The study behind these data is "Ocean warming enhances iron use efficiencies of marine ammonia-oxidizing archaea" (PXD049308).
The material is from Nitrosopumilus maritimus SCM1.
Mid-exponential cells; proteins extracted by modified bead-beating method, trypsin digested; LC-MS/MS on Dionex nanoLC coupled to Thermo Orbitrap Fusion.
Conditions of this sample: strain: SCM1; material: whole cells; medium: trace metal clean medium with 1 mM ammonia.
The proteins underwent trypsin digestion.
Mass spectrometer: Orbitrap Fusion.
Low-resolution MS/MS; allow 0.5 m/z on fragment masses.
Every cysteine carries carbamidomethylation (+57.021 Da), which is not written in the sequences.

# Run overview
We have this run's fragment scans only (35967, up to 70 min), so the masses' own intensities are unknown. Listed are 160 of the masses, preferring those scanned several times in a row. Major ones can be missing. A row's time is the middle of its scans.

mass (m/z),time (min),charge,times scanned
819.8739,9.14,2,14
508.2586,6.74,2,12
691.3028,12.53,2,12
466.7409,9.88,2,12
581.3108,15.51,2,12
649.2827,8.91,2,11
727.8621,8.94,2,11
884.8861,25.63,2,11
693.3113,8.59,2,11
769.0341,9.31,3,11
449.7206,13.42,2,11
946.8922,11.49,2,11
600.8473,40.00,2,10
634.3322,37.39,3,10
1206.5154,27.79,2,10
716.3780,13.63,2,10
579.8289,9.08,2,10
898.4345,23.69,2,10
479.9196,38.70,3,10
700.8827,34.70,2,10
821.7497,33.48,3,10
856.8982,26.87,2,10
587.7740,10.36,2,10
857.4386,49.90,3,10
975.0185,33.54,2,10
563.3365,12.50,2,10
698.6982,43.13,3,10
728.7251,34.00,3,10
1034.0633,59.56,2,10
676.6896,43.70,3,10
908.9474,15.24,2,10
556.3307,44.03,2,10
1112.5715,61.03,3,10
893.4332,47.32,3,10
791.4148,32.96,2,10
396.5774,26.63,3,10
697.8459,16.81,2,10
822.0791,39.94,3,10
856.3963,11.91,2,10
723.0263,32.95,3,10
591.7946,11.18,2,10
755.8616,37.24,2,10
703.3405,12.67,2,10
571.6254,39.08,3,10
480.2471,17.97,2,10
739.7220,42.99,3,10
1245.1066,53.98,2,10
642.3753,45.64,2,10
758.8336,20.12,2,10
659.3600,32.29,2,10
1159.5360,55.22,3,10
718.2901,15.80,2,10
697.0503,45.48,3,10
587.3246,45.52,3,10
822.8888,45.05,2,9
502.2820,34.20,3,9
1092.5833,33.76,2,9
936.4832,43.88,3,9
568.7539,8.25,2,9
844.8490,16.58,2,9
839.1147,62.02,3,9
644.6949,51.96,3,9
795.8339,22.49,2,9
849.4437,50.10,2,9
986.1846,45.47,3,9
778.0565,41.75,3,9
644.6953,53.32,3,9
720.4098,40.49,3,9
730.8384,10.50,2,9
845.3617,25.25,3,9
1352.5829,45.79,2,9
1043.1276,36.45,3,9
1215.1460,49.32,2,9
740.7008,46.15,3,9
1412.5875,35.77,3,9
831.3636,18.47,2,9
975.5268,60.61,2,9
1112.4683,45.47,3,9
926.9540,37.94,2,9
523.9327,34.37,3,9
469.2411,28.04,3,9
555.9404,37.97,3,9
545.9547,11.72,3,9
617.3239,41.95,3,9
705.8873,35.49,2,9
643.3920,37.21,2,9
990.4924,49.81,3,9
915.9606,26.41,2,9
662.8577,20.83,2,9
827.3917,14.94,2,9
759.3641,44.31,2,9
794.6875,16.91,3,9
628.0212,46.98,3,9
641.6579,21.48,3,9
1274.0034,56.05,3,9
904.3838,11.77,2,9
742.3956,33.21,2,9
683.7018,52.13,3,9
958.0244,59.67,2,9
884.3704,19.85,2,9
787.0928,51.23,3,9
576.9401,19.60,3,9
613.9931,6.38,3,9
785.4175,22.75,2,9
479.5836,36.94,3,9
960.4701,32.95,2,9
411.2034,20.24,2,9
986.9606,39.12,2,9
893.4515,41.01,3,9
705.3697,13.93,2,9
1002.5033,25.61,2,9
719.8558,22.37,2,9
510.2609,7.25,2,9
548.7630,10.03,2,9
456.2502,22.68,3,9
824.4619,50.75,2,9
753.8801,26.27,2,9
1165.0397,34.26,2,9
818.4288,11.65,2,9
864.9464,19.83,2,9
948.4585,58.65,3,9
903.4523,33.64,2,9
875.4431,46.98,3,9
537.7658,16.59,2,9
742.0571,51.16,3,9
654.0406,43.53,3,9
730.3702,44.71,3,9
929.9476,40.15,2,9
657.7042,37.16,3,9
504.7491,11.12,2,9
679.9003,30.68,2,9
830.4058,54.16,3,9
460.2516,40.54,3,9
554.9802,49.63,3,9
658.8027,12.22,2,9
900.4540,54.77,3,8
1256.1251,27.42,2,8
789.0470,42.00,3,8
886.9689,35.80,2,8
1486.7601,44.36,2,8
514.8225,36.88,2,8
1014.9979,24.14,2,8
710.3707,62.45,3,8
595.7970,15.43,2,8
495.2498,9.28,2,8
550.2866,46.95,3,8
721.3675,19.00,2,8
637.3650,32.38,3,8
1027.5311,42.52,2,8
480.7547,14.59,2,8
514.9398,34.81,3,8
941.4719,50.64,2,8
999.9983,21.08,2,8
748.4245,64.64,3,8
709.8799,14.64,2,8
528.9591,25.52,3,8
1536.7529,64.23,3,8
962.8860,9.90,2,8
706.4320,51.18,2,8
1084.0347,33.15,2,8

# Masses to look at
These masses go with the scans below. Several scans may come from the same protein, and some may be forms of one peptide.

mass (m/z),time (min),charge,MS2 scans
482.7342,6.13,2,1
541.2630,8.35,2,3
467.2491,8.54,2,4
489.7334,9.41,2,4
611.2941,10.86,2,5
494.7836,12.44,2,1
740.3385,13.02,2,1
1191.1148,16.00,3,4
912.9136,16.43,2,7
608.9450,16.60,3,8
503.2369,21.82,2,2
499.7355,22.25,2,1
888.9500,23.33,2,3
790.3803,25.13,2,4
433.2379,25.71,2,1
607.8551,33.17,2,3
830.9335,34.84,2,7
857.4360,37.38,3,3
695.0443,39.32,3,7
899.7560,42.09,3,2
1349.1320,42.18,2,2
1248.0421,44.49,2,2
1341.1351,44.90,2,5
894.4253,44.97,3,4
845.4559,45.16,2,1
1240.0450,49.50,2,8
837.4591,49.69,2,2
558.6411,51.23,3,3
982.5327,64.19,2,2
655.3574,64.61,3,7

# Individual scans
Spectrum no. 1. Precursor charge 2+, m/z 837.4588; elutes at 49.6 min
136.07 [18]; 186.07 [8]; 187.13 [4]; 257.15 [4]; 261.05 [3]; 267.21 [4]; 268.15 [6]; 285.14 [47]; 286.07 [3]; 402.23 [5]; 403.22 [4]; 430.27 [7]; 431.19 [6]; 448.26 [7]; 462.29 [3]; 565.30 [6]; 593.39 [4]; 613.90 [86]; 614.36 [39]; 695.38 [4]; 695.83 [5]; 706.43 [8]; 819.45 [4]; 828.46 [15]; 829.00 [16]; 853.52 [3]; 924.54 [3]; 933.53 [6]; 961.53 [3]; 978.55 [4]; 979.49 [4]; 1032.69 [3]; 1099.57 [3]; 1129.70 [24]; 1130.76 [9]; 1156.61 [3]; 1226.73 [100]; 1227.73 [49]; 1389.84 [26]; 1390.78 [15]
Proposed sequence: QGVYPPVNILMSLSR
Assignment confidence: 0.99
Other contenders: -
Source protein: A-type ATP synthase subunit B (atpB, A9A2Q9)
Marked peaks: Y immonium 136.07, b2 186.07, a3 257.15, b3-H2O 267.21, b3-NH3 268.15, b3 285.14, b4-H2O 430.27, b4 448.26, y4 462.29, y10++ 565.30, y5 593.39, y11++ 613.90, y12++ 695.38, y6 706.43, y7 819.45, prec-H2O++ 828.46, y8 933.53, y9 1032.69, y10 1129.70, y10 13C 1130.76, y11 1226.73, y11 13C 1227.73, y12 1389.84, y12 13C 1390.78

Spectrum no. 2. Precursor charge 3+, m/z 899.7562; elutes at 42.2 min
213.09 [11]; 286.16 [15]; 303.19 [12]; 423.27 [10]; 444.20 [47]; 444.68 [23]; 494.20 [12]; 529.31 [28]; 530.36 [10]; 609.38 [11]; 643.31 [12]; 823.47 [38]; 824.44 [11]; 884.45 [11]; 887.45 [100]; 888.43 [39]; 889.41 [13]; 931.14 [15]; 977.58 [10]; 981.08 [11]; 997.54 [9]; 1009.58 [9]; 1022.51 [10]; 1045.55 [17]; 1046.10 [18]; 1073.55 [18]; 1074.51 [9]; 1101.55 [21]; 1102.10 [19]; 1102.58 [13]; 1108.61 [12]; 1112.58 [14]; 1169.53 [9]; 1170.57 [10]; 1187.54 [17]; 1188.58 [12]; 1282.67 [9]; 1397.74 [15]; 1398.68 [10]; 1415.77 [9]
Proposed sequence: DGLPDPIADQFIDINGEPM[Oxidation]NPEQR
Assignment confidence: 0.90
Other contenders: -
Source protein: A-type ATP synthase subunit B (atpB, A9A2Q9)
Marked peaks: b3 286.16, y2 303.19, y7++ 444.20, y4 529.31, y4 13C 530.36, y5 643.31, y7 887.45, y7 13C 888.43, b10 1022.51, y9 1073.55, y9 13C 1074.51, b11 1169.53, y10-NH3 1170.57, y10 1187.54, y10 13C 1188.58, b12 1282.67, b13 1397.74, b13 13C 1398.68, y12 1415.77

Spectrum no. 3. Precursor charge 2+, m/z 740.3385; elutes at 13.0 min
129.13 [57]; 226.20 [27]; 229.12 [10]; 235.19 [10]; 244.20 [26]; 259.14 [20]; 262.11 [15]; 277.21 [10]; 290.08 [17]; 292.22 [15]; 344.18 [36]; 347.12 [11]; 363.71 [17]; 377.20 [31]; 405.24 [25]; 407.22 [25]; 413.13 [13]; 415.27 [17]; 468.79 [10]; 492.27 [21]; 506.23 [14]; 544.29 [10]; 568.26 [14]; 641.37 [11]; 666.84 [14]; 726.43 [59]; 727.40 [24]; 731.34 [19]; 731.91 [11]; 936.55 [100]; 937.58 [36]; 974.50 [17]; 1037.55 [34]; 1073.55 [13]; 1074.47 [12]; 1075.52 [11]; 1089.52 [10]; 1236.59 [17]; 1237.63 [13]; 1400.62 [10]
Proposed sequence: DKYVDQYYKEE
Assignment confidence: 0.99
Other contenders: -
Source protein: A-type ATP synthase subunit B (atpB, A9A2Q9)
Marked peaks: b2-H2O 226.20, b2 244.20, y2-H2O 259.14, y2 277.21, y3 405.24, b3 407.22, b4 506.23, y4 568.26, b10++ 666.84, y7 974.50, y8 1073.55, b8 1075.52, y9 1236.59, y9 13C 1237.63

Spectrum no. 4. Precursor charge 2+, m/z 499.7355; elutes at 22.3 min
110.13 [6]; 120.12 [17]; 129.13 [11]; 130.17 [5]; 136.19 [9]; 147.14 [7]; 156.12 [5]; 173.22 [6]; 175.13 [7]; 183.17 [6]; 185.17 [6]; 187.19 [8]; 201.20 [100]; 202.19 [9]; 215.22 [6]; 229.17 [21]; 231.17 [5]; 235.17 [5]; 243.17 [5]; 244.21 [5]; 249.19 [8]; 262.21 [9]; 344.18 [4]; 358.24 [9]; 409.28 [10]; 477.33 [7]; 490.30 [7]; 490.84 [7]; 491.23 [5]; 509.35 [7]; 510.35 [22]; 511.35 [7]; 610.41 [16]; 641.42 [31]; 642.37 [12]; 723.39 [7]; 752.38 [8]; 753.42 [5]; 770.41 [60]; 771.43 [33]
Proposed sequence: DIEMTFSR
Assignment confidence: 0.99
Other contenders: -
Source protein: PUA domain containing protein (Nmar_1603, A9A621)
Marked peaks: F immonium 120.12, y1 175.13, a2 201.20, b2 229.17, y2 262.21, b3 358.24, y3 409.28, prec-H2O++ 490.84, y4 510.35, y4 13C 511.35, y5 641.42, y5 13C 642.37, y6-H2O 752.38, y6 770.41, y6 13C 771.43

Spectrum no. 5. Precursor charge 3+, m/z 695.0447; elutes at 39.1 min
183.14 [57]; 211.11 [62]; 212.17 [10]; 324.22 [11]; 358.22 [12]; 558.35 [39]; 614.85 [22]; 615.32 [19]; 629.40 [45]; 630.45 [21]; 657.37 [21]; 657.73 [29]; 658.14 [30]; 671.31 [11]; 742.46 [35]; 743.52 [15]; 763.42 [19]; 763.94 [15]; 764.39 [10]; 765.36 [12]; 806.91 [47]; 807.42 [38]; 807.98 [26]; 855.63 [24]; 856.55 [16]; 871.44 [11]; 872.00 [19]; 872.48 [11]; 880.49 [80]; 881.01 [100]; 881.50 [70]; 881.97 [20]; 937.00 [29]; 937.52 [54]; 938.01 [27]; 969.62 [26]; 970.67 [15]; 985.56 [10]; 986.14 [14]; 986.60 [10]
Proposed sequence: LPIFSGSGMSHNLLAAQIAR
Assignment confidence: 0.99
Other contenders: -
Source protein: A-type ATP synthase subunit B (atpB, A9A2Q9)
Marked peaks: a2 183.14, b2 211.11, b3 324.22, y5 or b5 558.35, b12++ 614.85, b6 615.32, y6 629.40, y6 13C 630.45, y19+++ 657.73, b13++ 671.31, y7 742.46, y7 13C 743.52, y15++ or b15++ 763.42, y16++ 806.91, y8 855.63, y8 13C 856.55, y17-H2O++ 871.44, b9-H2O 872.48, y17++ 880.49, y18++ 937.00, y9 969.62, y9 13C 970.67, y19++ 985.56

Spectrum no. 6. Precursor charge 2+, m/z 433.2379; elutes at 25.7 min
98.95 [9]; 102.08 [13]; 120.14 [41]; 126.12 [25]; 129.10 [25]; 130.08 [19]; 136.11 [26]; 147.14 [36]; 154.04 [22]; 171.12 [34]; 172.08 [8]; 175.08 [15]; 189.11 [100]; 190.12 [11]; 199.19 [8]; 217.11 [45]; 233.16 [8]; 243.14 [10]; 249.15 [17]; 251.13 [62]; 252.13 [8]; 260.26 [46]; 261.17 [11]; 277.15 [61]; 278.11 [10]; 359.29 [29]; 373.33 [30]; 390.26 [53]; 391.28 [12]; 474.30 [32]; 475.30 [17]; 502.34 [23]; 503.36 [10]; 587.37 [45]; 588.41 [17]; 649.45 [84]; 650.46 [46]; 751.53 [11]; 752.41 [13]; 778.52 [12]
Proposed sequence: SEFELLK
Assignment confidence: 0.99
Other contenders: -
Source protein: histidine kinase (Nmar_1299, A9A1L6)
Marked peaks: F immonium 120.14, y1-H2O 129.10, y1 147.14, a2 189.11, b2-H2O 199.19, b2 217.11, y2 260.26, y3 373.33, y4 502.34, y4 13C 503.36, y5 649.45, y5 13C 650.46, y6 778.52

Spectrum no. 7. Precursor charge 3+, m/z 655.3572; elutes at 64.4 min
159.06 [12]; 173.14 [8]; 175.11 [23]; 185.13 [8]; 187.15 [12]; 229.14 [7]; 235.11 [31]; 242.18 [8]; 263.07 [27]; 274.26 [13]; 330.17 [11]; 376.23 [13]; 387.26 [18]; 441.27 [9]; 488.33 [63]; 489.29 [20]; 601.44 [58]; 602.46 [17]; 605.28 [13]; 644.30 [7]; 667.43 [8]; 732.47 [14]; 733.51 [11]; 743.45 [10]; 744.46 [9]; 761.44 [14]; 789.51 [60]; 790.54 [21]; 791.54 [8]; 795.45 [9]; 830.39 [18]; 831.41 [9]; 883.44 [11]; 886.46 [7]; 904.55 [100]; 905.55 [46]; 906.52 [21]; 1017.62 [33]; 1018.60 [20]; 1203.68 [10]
Proposed sequence: DFIQTGVSVIDGMITLVR
Assignment confidence: 0.99
Other contenders: -
Source protein: A-type ATP synthase subunit B (atpB, A9A2Q9)
Marked peaks: y1 175.11, y3-H2O++ 185.13, a2 235.11, b2 263.07, y2 274.26, b3 376.23, y3 387.26, y4 488.33, y4 13C 489.29, y5 601.44, b5 605.28, b6-H2O 644.30, y6 732.47, b7-H2O 743.45, b7 761.44, y7 789.51, y7 13C 790.54, b8-H2O 830.39, y8 904.55, y8 13C 905.55, y9 1017.62, y9 13C 1018.60, y11 1203.68

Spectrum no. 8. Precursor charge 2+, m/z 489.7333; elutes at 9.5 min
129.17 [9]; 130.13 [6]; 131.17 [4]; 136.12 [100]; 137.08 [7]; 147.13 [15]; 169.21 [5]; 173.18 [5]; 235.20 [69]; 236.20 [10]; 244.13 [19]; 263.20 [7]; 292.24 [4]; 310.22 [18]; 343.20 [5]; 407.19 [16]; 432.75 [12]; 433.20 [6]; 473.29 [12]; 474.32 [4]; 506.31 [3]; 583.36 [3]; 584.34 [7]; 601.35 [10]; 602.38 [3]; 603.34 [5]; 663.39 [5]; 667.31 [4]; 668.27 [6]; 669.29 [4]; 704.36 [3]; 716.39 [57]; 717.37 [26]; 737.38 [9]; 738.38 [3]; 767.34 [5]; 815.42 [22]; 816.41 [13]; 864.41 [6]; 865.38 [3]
Proposed sequence: YVDQYYK
Assignment confidence: 0.99
Other contenders: -
Source protein: A-type ATP synthase subunit B (atpB, A9A2Q9)
Marked peaks: y1-H2O 129.17, y1 147.13, a2 235.20, b2 263.20, y2-H2O 292.24, y2 310.22, y3 473.29, y3 13C 474.32, b4 506.31, y4-H2O 583.36, y4-NH3 584.34, y4 601.35, y4 13C 602.38, b5 669.29, y5 716.39, y5 13C 717.37, y6 815.42, y6 13C 816.41

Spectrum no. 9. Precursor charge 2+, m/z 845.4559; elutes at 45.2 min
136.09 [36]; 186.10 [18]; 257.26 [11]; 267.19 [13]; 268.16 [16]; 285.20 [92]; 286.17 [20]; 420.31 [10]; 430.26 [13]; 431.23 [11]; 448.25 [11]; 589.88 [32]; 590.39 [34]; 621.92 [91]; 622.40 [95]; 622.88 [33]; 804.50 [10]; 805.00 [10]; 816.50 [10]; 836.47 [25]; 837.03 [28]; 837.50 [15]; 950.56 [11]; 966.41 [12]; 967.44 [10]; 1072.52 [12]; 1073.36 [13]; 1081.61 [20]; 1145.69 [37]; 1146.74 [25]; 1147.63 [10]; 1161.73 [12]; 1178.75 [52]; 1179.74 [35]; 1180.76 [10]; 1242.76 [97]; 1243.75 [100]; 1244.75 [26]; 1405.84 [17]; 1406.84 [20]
Relative to scan 1, the neutral mass is about 15.99 Da heavier. Recurring here: scan 1's b2, b3 and b4. Moved by the same mass, divided by the ion's charge: scan 1's y10 to 1145.69, y11 to 1242.76, y11++ to 621.92, y12 to 1405.84.
Proposed sequence: QGVYPPVNILM[Oxidation]SLSR
Assignment confidence: 0.90
Other contenders: -
Source protein: A-type ATP synthase subunit B (atpB, A9A2Q9)
Marked peaks: Y immonium 136.09, b2 186.10, a3 257.26, b3-H2O 267.19, b3-NH3 268.16, b3 285.20, a4 420.31, b4-H2O 430.26, b4 448.25, y11++ 621.92, prec-H2O++ 836.47, b9-H2O 950.56, b10 1081.61, y10 1145.69, y10 13C 1146.74, y11 1242.76, y12 1405.84

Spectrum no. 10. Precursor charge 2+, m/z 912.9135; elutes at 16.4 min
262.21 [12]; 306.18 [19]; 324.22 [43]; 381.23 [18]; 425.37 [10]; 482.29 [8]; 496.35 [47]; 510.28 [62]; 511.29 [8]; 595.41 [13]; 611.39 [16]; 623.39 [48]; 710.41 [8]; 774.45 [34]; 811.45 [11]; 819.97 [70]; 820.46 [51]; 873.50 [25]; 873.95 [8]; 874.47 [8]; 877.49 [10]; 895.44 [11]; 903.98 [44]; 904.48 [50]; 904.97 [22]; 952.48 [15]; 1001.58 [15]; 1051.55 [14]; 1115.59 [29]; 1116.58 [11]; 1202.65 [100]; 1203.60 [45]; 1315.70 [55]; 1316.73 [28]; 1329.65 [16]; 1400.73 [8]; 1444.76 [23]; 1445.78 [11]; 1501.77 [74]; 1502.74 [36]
Proposed sequence: ADHGEISNQVYDAYSR
Assignment confidence: 0.99
Other contenders: -
Source protein: A-type ATP synthase subunit B (atpB, A9A2Q9)
Marked peaks: y2 262.21, b3-H2O 306.18, b3 324.22, b4 381.23, y3 425.37, a5 482.29, y4 496.35, b5 510.28, b5 13C 511.29, a6 595.41, y5 611.39, b6 623.39, b7 710.41, y6 774.45, y14++ 819.97, y7 873.50, y15++ 877.49, prec-H2O++ 903.98, b9 952.48, y8 1001.58, b10 1051.55, y9 1115.59, y9 13C 1116.58, y10 1202.65, y10 13C 1203.60, y11 1315.70, y11 13C 1316.73, b12 1329.65, b13 1400.73, y12 1444.76, y12 13C 1445.78, y13 1501.77, y13 13C 1502.74

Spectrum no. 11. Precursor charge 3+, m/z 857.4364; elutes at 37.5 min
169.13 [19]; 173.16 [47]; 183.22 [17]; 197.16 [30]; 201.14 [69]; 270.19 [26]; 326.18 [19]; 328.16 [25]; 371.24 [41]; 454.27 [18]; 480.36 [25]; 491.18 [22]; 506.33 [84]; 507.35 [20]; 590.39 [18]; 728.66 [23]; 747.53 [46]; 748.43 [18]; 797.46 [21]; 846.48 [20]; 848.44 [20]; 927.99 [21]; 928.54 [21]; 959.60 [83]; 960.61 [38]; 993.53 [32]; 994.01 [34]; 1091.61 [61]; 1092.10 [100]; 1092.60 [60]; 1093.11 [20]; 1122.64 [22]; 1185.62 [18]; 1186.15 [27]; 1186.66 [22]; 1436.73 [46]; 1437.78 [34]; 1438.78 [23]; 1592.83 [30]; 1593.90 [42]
Proposed sequence: VTSTPVMYVGVGQEYPDLKPFDK
Assignment confidence: 0.99
Other contenders: -
Source protein: Signal recognition particle receptor FtsY (ftsY, A9A593)
Marked peaks: a2 173.16, b2-H2O 183.22, b2 201.14, b3-H2O 270.19, b4-H2O 371.24, y8++ 480.36, y4 506.33, y4 13C 507.35, y6 747.53, y6 13C 748.43, y15++ 846.48, y16++ 927.99, y8 959.60, y8 13C 960.61, y17++ 993.53, y19++ 1091.61, y9 1122.64, y21++ 1185.62, y12 1436.73, y12 13C 1437.78, y14 1592.83

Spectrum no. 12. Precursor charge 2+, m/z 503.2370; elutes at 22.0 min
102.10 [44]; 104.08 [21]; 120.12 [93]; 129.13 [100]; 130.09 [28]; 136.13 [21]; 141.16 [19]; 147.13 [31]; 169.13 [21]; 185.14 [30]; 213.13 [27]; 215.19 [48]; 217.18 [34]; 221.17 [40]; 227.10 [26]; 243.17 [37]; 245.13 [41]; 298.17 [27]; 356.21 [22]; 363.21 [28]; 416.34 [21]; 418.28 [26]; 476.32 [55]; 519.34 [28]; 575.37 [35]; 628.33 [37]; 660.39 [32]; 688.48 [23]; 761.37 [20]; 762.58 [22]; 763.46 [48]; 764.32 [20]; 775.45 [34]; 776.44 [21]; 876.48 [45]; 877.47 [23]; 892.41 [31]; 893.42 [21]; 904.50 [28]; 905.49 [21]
Proposed sequence: ENCVEINK
Assignment confidence: 0.30
Other contenders: -
Source protein: PUA domain containing protein (Nmar_1603, A9A621), if the peptide is right
Marked peaks: a1 102.10, y1-H2O 129.13, y1 147.13, b2-NH3 227.10, y2-H2O 243.17, y3-H2O 356.21, y6 762.58, y7 876.48, y7 13C 877.47

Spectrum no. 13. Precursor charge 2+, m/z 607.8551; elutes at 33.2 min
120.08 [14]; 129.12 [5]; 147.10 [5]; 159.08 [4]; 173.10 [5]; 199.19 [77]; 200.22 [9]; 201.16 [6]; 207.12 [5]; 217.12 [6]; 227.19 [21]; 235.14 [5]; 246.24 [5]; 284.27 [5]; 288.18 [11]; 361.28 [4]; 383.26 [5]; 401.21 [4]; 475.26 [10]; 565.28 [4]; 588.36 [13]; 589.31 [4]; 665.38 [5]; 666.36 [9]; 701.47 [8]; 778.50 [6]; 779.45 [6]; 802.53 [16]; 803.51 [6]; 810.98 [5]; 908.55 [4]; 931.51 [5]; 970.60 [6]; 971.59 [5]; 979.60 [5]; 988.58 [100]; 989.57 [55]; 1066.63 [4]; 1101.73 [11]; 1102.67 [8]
Proposed sequence: IIGETLLNDVK
Assignment confidence: 0.99
Other contenders: -
Source protein: tRNA (guanine(37)-N(1))-methyltransferase (Nmar_0294, A9A406)
Marked peaks: y1-H2O 129.12, y1 147.10, a2 199.19, b2 227.19, y2 246.24, b3 284.27, y3 361.28, y4 475.26, y5 588.36, y5 13C 589.31, y6 701.47, y7 802.53, y7 13C 803.51, y8 931.51, y9-H2O 970.60, y9 988.58, y9 13C 989.57, y10 1101.73, y10 13C 1102.67

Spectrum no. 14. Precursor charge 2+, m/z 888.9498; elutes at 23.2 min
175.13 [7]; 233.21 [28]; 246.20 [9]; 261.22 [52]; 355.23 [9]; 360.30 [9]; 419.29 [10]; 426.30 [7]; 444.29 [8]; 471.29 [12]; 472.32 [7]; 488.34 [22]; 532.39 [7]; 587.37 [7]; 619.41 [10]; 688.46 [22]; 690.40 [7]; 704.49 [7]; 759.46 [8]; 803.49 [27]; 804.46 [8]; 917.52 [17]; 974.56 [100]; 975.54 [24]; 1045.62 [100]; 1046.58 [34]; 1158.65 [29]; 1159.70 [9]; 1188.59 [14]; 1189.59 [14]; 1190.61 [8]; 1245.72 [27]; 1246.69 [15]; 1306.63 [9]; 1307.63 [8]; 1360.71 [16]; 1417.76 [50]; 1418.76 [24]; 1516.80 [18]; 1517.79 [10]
Proposed sequence: IFVGDSLAGNDTVNQAR
Assignment confidence: 0.99
Other contenders: -
Source protein: Signal recognition particle receptor FtsY (ftsY, A9A593)
Marked peaks: y1 175.13, a2 233.21, y2 246.20, b2 261.22, b3 360.30, y4-NH3 471.29, y4 488.34, b5 532.39, y5 587.37, b6 619.41, y6 688.46, a7 704.49, y7 or b8 803.49, y8 917.52, y9 974.56, y9 13C 975.54, y10 1045.62, y10 13C 1046.58, y11 1158.65, y11 13C 1159.70, y12 1245.72, y12 13C 1246.69, y13 1360.71, y14 1417.76, y14 13C 1418.76, y15 1516.80, y15 13C 1517.79

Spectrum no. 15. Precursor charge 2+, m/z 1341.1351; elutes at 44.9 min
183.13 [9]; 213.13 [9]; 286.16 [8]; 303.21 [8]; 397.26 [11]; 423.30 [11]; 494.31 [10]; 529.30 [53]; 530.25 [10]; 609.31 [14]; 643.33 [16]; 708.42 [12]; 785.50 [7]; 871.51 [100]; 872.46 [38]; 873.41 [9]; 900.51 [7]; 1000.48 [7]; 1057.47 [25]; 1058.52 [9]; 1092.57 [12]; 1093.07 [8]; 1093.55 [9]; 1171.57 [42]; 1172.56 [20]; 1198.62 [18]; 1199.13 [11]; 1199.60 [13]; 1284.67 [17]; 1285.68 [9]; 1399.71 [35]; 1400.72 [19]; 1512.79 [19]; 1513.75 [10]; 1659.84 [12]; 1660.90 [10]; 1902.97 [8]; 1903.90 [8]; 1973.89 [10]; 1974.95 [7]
Compared with scan 2, this peptide measures about 15.99 Da lighter. Shared peaks include that scan's y2, y4 and y5. Shifted by that mass: that scan's y7 to 871.51, y9 to 1057.47, y10 to 1171.57, y12 to 1399.71.
Proposed sequence: DGLPDPIADQFIDINGEPMNPEQR
Assignment confidence: 0.99
Other contenders: -
Source protein: A-type ATP synthase subunit B (atpB, A9A2Q9)
Marked peaks: y2 303.21, y4 529.30, y4 13C 530.25, y5 643.33, b7 708.42, y7 871.51, y7 13C 872.46, y8 1000.48, y9 1057.47, y9 13C 1058.52, y19++ 1092.57, y10 1171.57, y10 13C 1172.56, y21++ 1198.62, y11 1284.67, y11 13C 1285.68, y12 1399.71, y12 13C 1400.72, y13 1512.79, y13 13C 1513.75, y14 1659.84, y14 13C 1660.90, y16 1902.97, y16 13C 1903.90, y17 1973.89, y17 13C 1974.95

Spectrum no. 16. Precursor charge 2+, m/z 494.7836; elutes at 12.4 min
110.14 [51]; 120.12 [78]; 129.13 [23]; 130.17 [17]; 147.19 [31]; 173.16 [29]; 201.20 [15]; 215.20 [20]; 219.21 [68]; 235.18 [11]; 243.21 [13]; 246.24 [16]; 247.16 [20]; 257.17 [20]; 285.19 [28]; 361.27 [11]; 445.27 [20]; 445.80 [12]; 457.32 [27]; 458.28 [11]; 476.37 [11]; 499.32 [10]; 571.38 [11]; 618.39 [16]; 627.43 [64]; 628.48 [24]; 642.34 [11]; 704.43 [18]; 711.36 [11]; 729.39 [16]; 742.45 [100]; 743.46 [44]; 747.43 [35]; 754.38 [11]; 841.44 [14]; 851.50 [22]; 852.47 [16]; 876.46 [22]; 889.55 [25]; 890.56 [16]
Proposed sequence: VFDGLGRPK
Assignment confidence: 0.99
Other contenders: -
Source protein: A-type ATP synthase subunit B (atpB, A9A2Q9)
Marked peaks: F immonium 120.12, y1-H2O 129.13, y1 147.19, a2 219.21, b2 247.16, y8++ 445.27, y4 457.32, y4 13C 458.28, b6-H2O 571.38, y6 627.43, y6 13C 628.48, y7 742.45, y7 13C 743.46, y8 889.55, y8 13C 890.56

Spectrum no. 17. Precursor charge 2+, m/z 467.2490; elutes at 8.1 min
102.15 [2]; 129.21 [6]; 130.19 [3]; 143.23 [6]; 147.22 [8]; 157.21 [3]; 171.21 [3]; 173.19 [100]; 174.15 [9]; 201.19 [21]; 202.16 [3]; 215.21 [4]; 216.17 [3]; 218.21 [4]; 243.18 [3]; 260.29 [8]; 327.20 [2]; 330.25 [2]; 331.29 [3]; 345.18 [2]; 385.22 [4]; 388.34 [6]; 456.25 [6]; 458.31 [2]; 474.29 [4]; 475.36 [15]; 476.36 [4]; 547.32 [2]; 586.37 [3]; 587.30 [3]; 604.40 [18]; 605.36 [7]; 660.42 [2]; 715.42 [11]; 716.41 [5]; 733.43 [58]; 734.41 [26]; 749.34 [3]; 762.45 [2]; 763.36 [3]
Proposed sequence: SLEESGALK
Assignment confidence: 0.99
Other contenders: -
Source protein: A-type ATP synthase subunit B (atpB, A9A2Q9)
Marked peaks: y1-H2O 129.21, y1 147.22, a2 173.19, b2 201.19, y2-NH3 243.18, y2 260.29, b3 330.25, y3 331.29, y4 388.34, y5 475.36, y5 13C 476.36, y6-H2O 586.37, y6-NH3 587.30, y6 604.40, y6 13C 605.36, y7-H2O 715.42, y7 733.43, y7 13C 734.41

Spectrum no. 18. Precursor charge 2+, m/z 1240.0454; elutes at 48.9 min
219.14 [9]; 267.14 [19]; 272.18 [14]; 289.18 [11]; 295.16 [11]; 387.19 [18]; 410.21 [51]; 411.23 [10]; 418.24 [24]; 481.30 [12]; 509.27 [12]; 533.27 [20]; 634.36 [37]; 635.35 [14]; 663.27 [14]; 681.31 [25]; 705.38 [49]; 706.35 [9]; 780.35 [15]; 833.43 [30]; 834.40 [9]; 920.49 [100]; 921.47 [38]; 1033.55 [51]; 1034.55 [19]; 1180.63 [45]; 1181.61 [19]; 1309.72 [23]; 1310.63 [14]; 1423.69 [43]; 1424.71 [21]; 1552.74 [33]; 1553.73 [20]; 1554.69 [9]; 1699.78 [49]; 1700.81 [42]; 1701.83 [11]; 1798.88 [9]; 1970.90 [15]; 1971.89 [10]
Proposed sequence: YMDVGDVFENEFLSQATDENR
Assignment confidence: 0.99
Other contenders: -
Source protein: A-type ATP synthase subunit B (atpB, A9A2Q9)
Marked peaks: a2 267.14, y2-NH3 272.18, y2 289.18, b2 295.16, b3 410.21, b3 13C 411.23, y3 418.24, a4 481.30, b4 509.27, y4 533.27, y5 634.36, y5 13C 635.35, b6-H2O 663.27, b6 681.31, y6 705.38, y6 13C 706.35, b7 780.35, y7 833.43, y7 13C 834.40, y8 920.49, y8 13C 921.47, y9 1033.55, y9 13C 1034.55, y10 1180.63, y10 13C 1181.61, y11 1309.72, y11 13C 1310.63, y12 1423.69, y12 13C 1424.71, y13 1552.74, y13 13C 1553.73, y14 1699.78, y14 13C 1700.81, y15 1798.88, y17 1970.90, y17 13C 1971.89

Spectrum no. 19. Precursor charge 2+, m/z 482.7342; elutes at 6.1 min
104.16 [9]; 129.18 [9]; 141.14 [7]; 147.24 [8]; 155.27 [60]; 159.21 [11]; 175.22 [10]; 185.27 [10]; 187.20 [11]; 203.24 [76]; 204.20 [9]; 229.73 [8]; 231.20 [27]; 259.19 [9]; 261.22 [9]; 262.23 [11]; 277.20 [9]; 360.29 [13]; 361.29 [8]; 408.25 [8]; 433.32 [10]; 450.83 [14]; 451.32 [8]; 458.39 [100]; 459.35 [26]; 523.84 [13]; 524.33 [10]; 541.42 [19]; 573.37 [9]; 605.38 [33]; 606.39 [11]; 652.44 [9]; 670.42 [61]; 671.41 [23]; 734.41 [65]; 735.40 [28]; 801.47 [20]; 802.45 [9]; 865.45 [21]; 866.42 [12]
Proposed sequence: VMEM[Oxidation]PVSR
Assignment confidence: 0.99
Other contenders: -
Source protein: A-type ATP synthase subunit B (atpB, A9A2Q9)
Marked peaks: M immonium 104.16, y1 175.22, a2 203.24, y4++ 229.73, b2 231.20, y2 262.23, b3 360.29, y3 361.29, y7++ 433.32, y4 458.39, y4 13C 459.35, y5 605.38, y5 13C 606.39, y6 734.41, y6 13C 735.40, y7 865.45, y7 13C 866.42

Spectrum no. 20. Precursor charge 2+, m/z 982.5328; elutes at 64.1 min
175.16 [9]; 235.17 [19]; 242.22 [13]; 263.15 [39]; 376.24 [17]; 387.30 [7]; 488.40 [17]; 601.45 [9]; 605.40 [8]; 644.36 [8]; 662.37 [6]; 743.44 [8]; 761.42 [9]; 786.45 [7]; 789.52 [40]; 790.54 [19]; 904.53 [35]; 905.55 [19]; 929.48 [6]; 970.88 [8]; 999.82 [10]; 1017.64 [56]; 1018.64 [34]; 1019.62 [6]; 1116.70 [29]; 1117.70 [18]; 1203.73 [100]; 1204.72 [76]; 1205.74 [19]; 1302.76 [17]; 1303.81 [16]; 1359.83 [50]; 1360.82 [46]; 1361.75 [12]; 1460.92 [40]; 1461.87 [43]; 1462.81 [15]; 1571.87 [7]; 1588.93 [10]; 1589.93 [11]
The same neutral mass as scan 7, in a different charge state and at about the same time. The peaks in common include scan 7's y1, y3, y4, y5, y7, y8, y9 and y11.
Proposed sequence: DFIQTGVSVIDGMITLVR
Assignment confidence: 0.99
Other contenders: -
Source protein: A-type ATP synthase subunit B (atpB, A9A2Q9)
Marked peaks: y1 175.16, a2 235.17, b2 263.15, b3 376.24, y3 387.30, y4 488.40, y5 601.45, b5 605.40, b6-H2O 644.36, b6 662.37, b7-H2O 743.44, b7 761.42, y7 789.52, y7 13C 790.54, y8 904.53, y8 13C 905.55, b9-H2O 929.48, y9 1017.64, y9 13C 1018.64, y10 1116.70, y10 13C 1117.70, y11 1203.73, y11 13C 1204.72, y12 1302.76, y12 13C 1303.81, y13 1359.83, y13 13C 1360.82, y14 1460.92, y14 13C 1461.87, y15-NH3 1571.87, y15 1588.93, y15 13C 1589.93

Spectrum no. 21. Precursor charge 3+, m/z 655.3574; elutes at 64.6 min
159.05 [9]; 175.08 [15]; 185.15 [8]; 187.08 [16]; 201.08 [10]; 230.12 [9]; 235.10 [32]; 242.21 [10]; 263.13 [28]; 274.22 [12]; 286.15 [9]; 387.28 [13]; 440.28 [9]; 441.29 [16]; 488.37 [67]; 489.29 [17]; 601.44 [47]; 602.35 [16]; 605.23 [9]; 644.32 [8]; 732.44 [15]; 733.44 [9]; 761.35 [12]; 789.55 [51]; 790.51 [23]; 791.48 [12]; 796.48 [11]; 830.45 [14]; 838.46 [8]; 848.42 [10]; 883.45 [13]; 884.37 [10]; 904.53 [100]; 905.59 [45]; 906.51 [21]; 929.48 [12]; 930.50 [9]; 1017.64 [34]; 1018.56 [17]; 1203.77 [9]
The same precursor as scan 7 and at about the same time. Shared peaks include that scan's y3, y4, y5, y6, y7, y8, y9 and y11.
Proposed sequence: DFIQTGVSVIDGMITLVR
Assignment confidence: 0.99
Other contenders: -
Source protein: A-type ATP synthase subunit B (atpB, A9A2Q9)
Marked peaks: y1 175.08, a2 235.10, b2 263.13, y2 274.22, y3 387.28, y4 488.37, y4 13C 489.29, y5 601.44, b5 605.23, b6-H2O 644.32, y6 732.44, b7 761.35, y7 789.55, y7 13C 790.51, b8-H2O 830.45, b8 848.42, y8 904.53, y8 13C 905.59, b9-H2O 929.48, b9-H2O 13C 930.50, y9 1017.64, y9 13C 1018.56, y11 1203.77

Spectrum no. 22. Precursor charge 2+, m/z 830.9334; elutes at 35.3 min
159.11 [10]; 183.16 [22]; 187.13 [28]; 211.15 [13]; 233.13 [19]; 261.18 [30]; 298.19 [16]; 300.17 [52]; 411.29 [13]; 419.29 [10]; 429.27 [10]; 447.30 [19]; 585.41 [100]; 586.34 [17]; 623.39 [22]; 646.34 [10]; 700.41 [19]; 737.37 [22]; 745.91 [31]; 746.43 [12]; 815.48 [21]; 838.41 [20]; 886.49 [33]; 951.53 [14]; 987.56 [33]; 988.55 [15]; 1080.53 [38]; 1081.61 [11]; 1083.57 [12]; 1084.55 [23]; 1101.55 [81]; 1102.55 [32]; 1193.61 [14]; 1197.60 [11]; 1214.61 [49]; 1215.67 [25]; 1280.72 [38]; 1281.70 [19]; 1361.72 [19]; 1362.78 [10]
Proposed sequence: SVLFLNTADDPAIER
Assignment confidence: 0.99
Other contenders: -
Source protein: A-type ATP synthase subunit B (atpB, A9A2Q9)
Marked peaks: a2 159.11, b2 187.13, b3 300.17, a4 419.29, b4-H2O 429.27, b4 447.30, y5 585.41, y5 13C 586.34, a6 646.34, y6 700.41, y7 815.48, y8 886.49, y9 987.56, y9 13C 988.55, y10-H2O 1083.57, y10-NH3 1084.55, y10 1101.55, y10 13C 1102.55, y11-NH3 1197.60, y11 1214.61, y11 13C 1215.67, y12 1361.72, y12 13C 1362.78

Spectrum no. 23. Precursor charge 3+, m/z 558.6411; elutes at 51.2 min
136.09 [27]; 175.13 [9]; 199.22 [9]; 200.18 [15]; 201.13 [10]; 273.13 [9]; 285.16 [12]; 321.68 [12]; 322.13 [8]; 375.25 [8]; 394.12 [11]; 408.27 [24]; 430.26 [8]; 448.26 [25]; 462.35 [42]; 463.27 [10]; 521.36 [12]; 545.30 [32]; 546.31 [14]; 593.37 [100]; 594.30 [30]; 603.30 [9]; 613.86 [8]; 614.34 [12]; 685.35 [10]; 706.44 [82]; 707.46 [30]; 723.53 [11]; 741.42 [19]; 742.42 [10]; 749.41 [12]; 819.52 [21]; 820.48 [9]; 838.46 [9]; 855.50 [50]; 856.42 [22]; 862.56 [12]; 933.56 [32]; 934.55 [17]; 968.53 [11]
Same neutral mass as scan 1, at another charge, but 2 min later. Recurring here: that scan's b3, b4, y4, y5, y6, y7, y8 and y11++.
Proposed sequence: QGVYPPVNILMSLSR
Assignment confidence: 0.99
Other contenders: -
Source protein: A-type ATP synthase subunit B (atpB, A9A2Q9)
Marked peaks: Y immonium 136.09, y1 175.13, b3 285.16, y3 375.25, b4-H2O 430.26, b4 448.26, y4 462.35, y4 13C 463.27, b5 545.30, b5 13C 546.31, y5 593.37, y5 13C 594.30, y11++ 613.86, y6 706.44, y6 13C 707.46, b7 741.42, b7 13C 742.42, y7 819.52, y7 13C 820.48, b8-NH3 838.46, b8 855.50, b8 13C 856.42, y8 933.56, y8 13C 934.55, b9 968.53

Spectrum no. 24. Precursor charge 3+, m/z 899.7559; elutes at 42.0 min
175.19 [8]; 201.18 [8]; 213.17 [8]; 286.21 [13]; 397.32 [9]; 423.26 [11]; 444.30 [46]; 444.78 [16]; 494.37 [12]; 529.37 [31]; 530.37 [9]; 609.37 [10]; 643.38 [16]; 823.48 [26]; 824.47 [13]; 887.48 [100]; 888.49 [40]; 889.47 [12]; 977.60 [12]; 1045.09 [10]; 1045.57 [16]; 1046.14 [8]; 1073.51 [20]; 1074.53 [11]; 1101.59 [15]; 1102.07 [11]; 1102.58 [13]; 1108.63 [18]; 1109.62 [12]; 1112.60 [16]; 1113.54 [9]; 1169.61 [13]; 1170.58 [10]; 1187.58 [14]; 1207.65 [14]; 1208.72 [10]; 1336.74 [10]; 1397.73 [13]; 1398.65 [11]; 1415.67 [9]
The same precursor as scan 2 and at about the same time. The peaks in common include that scan's b13, y4, y5, y7, y7++, y9, y10 and y12.
Proposed sequence: DGLPDPIADQFIDINGEPM[Oxidation]NPEQR
Assignment confidence: 0.90
Other contenders: -
Source protein: A-type ATP synthase subunit B (atpB, A9A2Q9)
Marked peaks: y1 175.19, b3 286.21, y7++ 444.30, y4 529.37, y4 13C 530.37, y5 643.38, y7 887.48, y7 13C 888.49, y9 1073.51, y9 13C 1074.53, b11 1169.61, y10 1187.58, b13 1397.73, b13 13C 1398.65, y12 1415.67

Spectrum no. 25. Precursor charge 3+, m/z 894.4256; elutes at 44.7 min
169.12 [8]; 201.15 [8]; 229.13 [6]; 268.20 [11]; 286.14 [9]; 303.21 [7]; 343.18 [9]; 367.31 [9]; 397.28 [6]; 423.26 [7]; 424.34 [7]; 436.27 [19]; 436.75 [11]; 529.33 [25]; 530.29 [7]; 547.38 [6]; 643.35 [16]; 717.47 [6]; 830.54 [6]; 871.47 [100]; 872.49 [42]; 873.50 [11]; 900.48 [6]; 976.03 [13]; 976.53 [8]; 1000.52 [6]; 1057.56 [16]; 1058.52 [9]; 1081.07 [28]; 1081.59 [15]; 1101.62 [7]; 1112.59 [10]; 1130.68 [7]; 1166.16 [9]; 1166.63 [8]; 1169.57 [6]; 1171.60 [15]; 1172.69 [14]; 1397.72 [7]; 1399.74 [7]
Same neutral mass as scan 15, in a different charge state and at about the same time. The peaks in common include scan 15's y2, y4, y5, y7, y8, y9, y10 and y12.
Proposed sequence: DGLPDPIADQFIDINGEPMNPEQR
Assignment confidence: 0.99
Other contenders: -
Source protein: A-type ATP synthase subunit B (atpB, A9A2Q9)
Marked peaks: b3-H2O 268.20, b3 286.14, y2 303.21, y7++ 436.27, y4 529.33, y4 13C 530.29, y5 643.35, y14++ 830.54, y7 871.47, y7 13C 872.49, y8 1000.52, y9 1057.56, y9 13C 1058.52, b11 1169.57, y10 1171.60, y10 13C 1172.69, b13 1397.72, y12 1399.74

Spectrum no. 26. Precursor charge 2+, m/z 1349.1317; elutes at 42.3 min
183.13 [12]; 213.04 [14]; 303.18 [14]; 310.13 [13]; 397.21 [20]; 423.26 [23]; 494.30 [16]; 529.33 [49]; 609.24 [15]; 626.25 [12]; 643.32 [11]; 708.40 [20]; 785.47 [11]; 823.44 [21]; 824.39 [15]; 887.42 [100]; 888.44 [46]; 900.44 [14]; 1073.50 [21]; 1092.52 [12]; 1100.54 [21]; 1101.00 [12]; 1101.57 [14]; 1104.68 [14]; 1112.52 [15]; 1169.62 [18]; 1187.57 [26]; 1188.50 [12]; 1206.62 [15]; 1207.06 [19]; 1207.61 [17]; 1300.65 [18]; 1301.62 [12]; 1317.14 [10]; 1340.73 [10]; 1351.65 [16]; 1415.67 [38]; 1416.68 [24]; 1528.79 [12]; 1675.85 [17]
The same neutral mass as scan 2, at another charge and at about the same time. The peaks in common include that scan's b11, y2, y4, y5, y7, y9, y10 and y12.
Proposed sequence: DGLPDPIADQFIDINGEPM[Oxidation]NPEQR
Assignment confidence: 0.99
Other contenders: -
Source protein: A-type ATP synthase subunit B (atpB, A9A2Q9)
Marked peaks: y2 303.18, y4 529.33, y5-NH3 626.25, y5 643.32, b7 708.40, y7 887.42, y7 13C 888.44, y9 1073.50, y19++ 1100.54, b11 1169.62, y10 1187.57, y10 13C 1188.50, y21++ 1206.62, y11 1300.65, y11 13C 1301.62, y12 1415.67, y12 13C 1416.68, y13 1528.79, y14 1675.85

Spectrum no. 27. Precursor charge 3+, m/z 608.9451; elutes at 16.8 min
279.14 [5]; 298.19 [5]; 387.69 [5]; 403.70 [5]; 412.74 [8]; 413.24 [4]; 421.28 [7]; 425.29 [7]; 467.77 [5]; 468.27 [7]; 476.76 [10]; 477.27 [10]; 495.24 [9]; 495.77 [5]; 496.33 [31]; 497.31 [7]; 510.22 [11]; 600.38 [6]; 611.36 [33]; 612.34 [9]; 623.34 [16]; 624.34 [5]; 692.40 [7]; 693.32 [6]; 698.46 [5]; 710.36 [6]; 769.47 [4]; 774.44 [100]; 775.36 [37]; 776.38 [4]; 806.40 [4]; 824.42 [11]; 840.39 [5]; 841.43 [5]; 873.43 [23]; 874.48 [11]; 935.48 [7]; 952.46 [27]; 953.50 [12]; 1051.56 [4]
The same neutral mass as scan 10, at another charge and at about the same time. The peaks in common include that scan's b7, b9, b10, y3, y4, y5, y6 and y7.
Proposed sequence: ADHGEISNQVYDAYSR
Assignment confidence: 0.99
Other contenders: -
Source protein: A-type ATP synthase subunit B (atpB, A9A2Q9)
Marked peaks: y6++ 387.69, b8-H2O++ 403.70, b8++ 412.74, y3 425.29, b9-H2O++ 467.77, b9++ 476.76, y4 496.33, y4 13C 497.31, b5 510.22, y5 611.36, y5 13C 612.34, b6 623.34, b6 13C 624.34, b7 710.36, y6 774.44, y6 13C 775.36, b8-H2O 806.40, b8 824.42, y7 873.43, y7 13C 874.48, b9-NH3 935.48, b9 952.46, b9 13C 953.50, b10 1051.56

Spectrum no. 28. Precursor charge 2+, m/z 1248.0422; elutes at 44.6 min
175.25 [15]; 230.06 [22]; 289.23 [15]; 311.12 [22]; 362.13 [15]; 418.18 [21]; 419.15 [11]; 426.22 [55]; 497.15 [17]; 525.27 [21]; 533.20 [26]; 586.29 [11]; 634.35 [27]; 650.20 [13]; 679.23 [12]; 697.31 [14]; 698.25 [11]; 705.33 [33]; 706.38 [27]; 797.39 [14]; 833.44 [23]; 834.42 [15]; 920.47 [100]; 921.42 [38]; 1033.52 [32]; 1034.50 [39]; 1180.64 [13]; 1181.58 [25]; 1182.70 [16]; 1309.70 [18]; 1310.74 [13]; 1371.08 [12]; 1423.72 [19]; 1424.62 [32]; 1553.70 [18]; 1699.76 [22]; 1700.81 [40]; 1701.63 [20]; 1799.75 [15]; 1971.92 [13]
Against scan 18, this peptide measures about 15.99 Da heavier. Recurring here: scan 18's y6, y7, y8, y9, y10, y11, y12 and y14. Moved by the same mass: scan 18's b2 to 311.12, b3 to 426.22, b4 to 525.27, b6 to 697.31.
Proposed sequence: YM[Oxidation]DVGDVFENEFLSQATDENR
Assignment confidence: 0.99
Other contenders: -
Source protein: A-type ATP synthase subunit B (atpB, A9A2Q9)
Marked peaks: y1 175.25, y2 289.23, b2 311.12, y3 418.18, b3 426.22, a4 497.15, b4 525.27, y4 533.20, y5 634.35, b6-H2O 679.23, b6 697.31, y6 705.33, y7 833.44, y7 13C 834.42, y8 920.47, y8 13C 921.42, y9 1033.52, y10 1180.64, y11 1309.70, y11 13C 1310.74, y12 1423.72, y14 1699.76

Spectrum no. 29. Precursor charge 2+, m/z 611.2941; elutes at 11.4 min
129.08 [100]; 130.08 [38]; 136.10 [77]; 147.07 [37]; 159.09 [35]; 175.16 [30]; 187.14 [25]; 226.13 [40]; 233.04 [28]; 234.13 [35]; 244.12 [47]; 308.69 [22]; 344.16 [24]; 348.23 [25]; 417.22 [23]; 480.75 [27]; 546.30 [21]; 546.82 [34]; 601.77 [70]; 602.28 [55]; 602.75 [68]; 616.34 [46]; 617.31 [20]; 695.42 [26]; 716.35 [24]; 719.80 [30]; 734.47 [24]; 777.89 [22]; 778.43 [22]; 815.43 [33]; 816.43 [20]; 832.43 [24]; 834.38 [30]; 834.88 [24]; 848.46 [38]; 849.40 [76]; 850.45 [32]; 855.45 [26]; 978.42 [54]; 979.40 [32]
Against scan 8, the neutral mass is about 243.12 Da heavier. The peaks in common include that scan's y1, y5 and y6.
Proposed sequence: DKYVDQYYK
Assignment confidence: 0.99
Other contenders: -
Source protein: A-type ATP synthase subunit B (atpB, A9A2Q9)
Marked peaks: y1-H2O 129.08, Y immonium 136.10, y1 147.07, b2-H2O 226.13, b2 244.12, y7-H2O++ 480.75, prec-H2O++ 602.28, y5 716.35, y6 815.43, y6 13C 816.43, y7 978.42, y7 13C 979.40

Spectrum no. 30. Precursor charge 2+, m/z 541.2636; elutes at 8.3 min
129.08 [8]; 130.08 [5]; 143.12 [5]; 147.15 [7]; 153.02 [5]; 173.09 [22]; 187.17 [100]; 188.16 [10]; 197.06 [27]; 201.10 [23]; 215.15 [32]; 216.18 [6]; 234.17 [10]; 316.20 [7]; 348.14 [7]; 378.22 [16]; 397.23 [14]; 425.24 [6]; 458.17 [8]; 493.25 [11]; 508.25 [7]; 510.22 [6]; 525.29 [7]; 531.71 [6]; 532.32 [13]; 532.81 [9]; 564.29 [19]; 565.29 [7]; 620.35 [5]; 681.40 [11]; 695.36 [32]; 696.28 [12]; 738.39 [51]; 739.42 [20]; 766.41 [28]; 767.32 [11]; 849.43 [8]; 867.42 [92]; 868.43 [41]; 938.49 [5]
Proposed sequence: [Acetyl]-TAEGGVQYSK
Assignment confidence: 0.99
Other contenders: -
Source protein: A-type ATP synthase subunit B (atpB, A9A2Q9)
Marked peaks: y1-H2O 129.08, y1 147.15, a2 187.17, b2-H2O 197.06, b2 215.15, y2 234.17, a3 316.20, y3 397.23, y8-H2O++ 425.24, b5 458.17, y4-NH3 508.25, y4 525.29, prec-H2O++ 532.32, y6 681.40, y7 738.39, y7 13C 739.42, y8-H2O 849.43, y8 867.42, y8 13C 868.43, y9 938.49

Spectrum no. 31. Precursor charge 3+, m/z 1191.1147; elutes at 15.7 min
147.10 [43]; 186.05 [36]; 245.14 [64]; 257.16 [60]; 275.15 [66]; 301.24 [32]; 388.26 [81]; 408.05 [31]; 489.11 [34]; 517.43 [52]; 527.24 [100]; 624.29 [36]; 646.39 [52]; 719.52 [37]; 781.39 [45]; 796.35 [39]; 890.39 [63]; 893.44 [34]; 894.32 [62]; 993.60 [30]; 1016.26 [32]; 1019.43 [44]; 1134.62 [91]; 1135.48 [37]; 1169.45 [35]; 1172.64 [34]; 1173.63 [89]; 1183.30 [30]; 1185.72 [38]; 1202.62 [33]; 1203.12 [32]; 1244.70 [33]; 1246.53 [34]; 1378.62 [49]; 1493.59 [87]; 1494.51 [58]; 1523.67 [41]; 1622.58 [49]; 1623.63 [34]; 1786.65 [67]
Proposed sequence: DGKPEPGDEDEEDEDEYEDDEDEDEEEIQK
Assignment confidence: 0.99
Other contenders: -
Source protein: Signal recognition particle receptor FtsY (ftsY, A9A593)
Marked peaks: y1 147.10, y2-H2O 257.16, y2 275.15, b3 301.24, y3 388.26, y4 517.43, b5 527.24, b6 624.29, y5 646.39, b8 796.35, y7 890.39, b16++ 894.32, y8 1019.43, y9 1134.62, y9 13C 1135.48, b11 1169.45, y10-NH3 1246.53, y11 1378.62, y12 1493.59, y12 13C 1494.51, y13 1622.58, y13 13C 1623.63, b16 1786.65

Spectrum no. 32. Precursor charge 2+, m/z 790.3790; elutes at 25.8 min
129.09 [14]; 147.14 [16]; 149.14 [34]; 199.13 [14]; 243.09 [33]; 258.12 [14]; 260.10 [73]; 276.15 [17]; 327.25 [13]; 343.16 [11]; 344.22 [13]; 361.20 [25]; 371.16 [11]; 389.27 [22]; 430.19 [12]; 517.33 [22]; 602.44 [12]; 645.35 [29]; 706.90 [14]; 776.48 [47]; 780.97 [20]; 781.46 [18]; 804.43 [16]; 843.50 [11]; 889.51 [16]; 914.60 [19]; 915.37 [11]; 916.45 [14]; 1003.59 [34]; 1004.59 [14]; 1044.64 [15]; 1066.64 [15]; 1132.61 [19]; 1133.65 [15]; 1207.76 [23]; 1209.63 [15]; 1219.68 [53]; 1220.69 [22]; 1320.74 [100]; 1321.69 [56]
Proposed sequence: MQTSENLMQQIEK
Assignment confidence: 0.99
Other contenders: -
Source protein: Signal recognition particle receptor FtsY (ftsY, A9A593)
Marked peaks: y1-H2O 129.09, y1 147.14, b2-NH3 243.09, y2-H2O 258.12, b2 260.10, y2 276.15, b3-H2O 343.16, b3-NH3 344.22, b3 361.20, y3 389.27, b4-H2O 430.19, y4 517.33, y5 645.35, y6 776.48, prec-H2O++ 781.46, b7 804.43, y7 889.51, y8 1003.59, y8 13C 1004.59, y9 1132.61, y9 13C 1133.65, y10 1219.68, y10 13C 1220.69, y11 1320.74, y11 13C 1321.69

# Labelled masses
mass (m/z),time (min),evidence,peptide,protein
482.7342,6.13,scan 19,VMEM[Oxidation]PVSR,atpB
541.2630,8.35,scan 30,[Acetyl]-TAEGGVQYSK,atpB
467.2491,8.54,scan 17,SLEESGALK,atpB
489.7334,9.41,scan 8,YVDQYYK,atpB
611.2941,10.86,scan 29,DKYVDQYYK,atpB
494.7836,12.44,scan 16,VFDGLGRPK,atpB
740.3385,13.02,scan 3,DKYVDQYYKEE,atpB
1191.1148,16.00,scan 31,DGKPEPGDEDEEDEDEYEDDEDEDEEEIQK,ftsY
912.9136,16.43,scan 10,ADHGEISNQVYDAYSR,atpB
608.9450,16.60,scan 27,ADHGEISNQVYDAYSR,atpB
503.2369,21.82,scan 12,ENCVEINK (only a guess),"PUA domain containing protein (A9A621), if the peptide is right"
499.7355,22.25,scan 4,DIEMTFSR,PUA domain containing protein (A9A621)
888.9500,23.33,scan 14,IFVGDSLAGNDTVNQAR,ftsY
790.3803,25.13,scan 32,MQTSENLMQQIEK,ftsY
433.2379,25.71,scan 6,SEFELLK,histidine kinase (A9A1L6)
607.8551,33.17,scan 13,IIGETLLNDVK,tRNA (guanine(37)-N(1))-methyltransferase (A9A406)
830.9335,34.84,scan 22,SVLFLNTADDPAIER,atpB
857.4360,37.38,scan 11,VTSTPVMYVGVGQEYPDLKPFDK,ftsY
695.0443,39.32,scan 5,LPIFSGSGMSHNLLAAQIAR,atpB
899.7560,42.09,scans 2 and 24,DGLPDPIADQFIDINGEPM[Oxidation]NPEQR,atpB
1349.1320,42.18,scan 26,DGLPDPIADQFIDINGEPM[Oxidation]NPEQR,atpB
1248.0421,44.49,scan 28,YM[Oxidation]DVGDVFENEFLSQATDENR,atpB
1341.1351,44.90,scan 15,DGLPDPIADQFIDINGEPMNPEQR,atpB
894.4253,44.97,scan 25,DGLPDPIADQFIDINGEPMNPEQR,atpB
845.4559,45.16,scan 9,QGVYPPVNILM[Oxidation]SLSR,atpB
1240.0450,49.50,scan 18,YMDVGDVFENEFLSQATDENR,atpB
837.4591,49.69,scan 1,QGVYPPVNILMSLSR,atpB
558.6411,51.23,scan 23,QGVYPPVNILMSLSR,atpB
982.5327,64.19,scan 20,DFIQTGVSVIDGMITLVR,atpB
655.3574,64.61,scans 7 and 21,DFIQTGVSVIDGMITLVR,atpB

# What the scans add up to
- Scans 1, 2, 3, 5, 7, 8, 9, 10, 15, 16, 17, 18, 19, 20, 21, 22, 23, 24, 25, 26, 27, 28, 29 and 30: 14 peptides of A-type ATP synthase subunit B (atpB, A9A2Q9). These scans cover residues 2-11, 80-87, 93-125, 130-147, 151-170, 201-209, 211-225, 340-354, 367-382, 405-425 and 451-461 of its 461 residues.
- Scans 11, 14, 31 and 32: 4 peptides of Signal recognition particle receptor FtsY (ftsY, A9A593). These scans cover residues 199-211, 222-238, 269-291 and 466-495 of its 513 residues.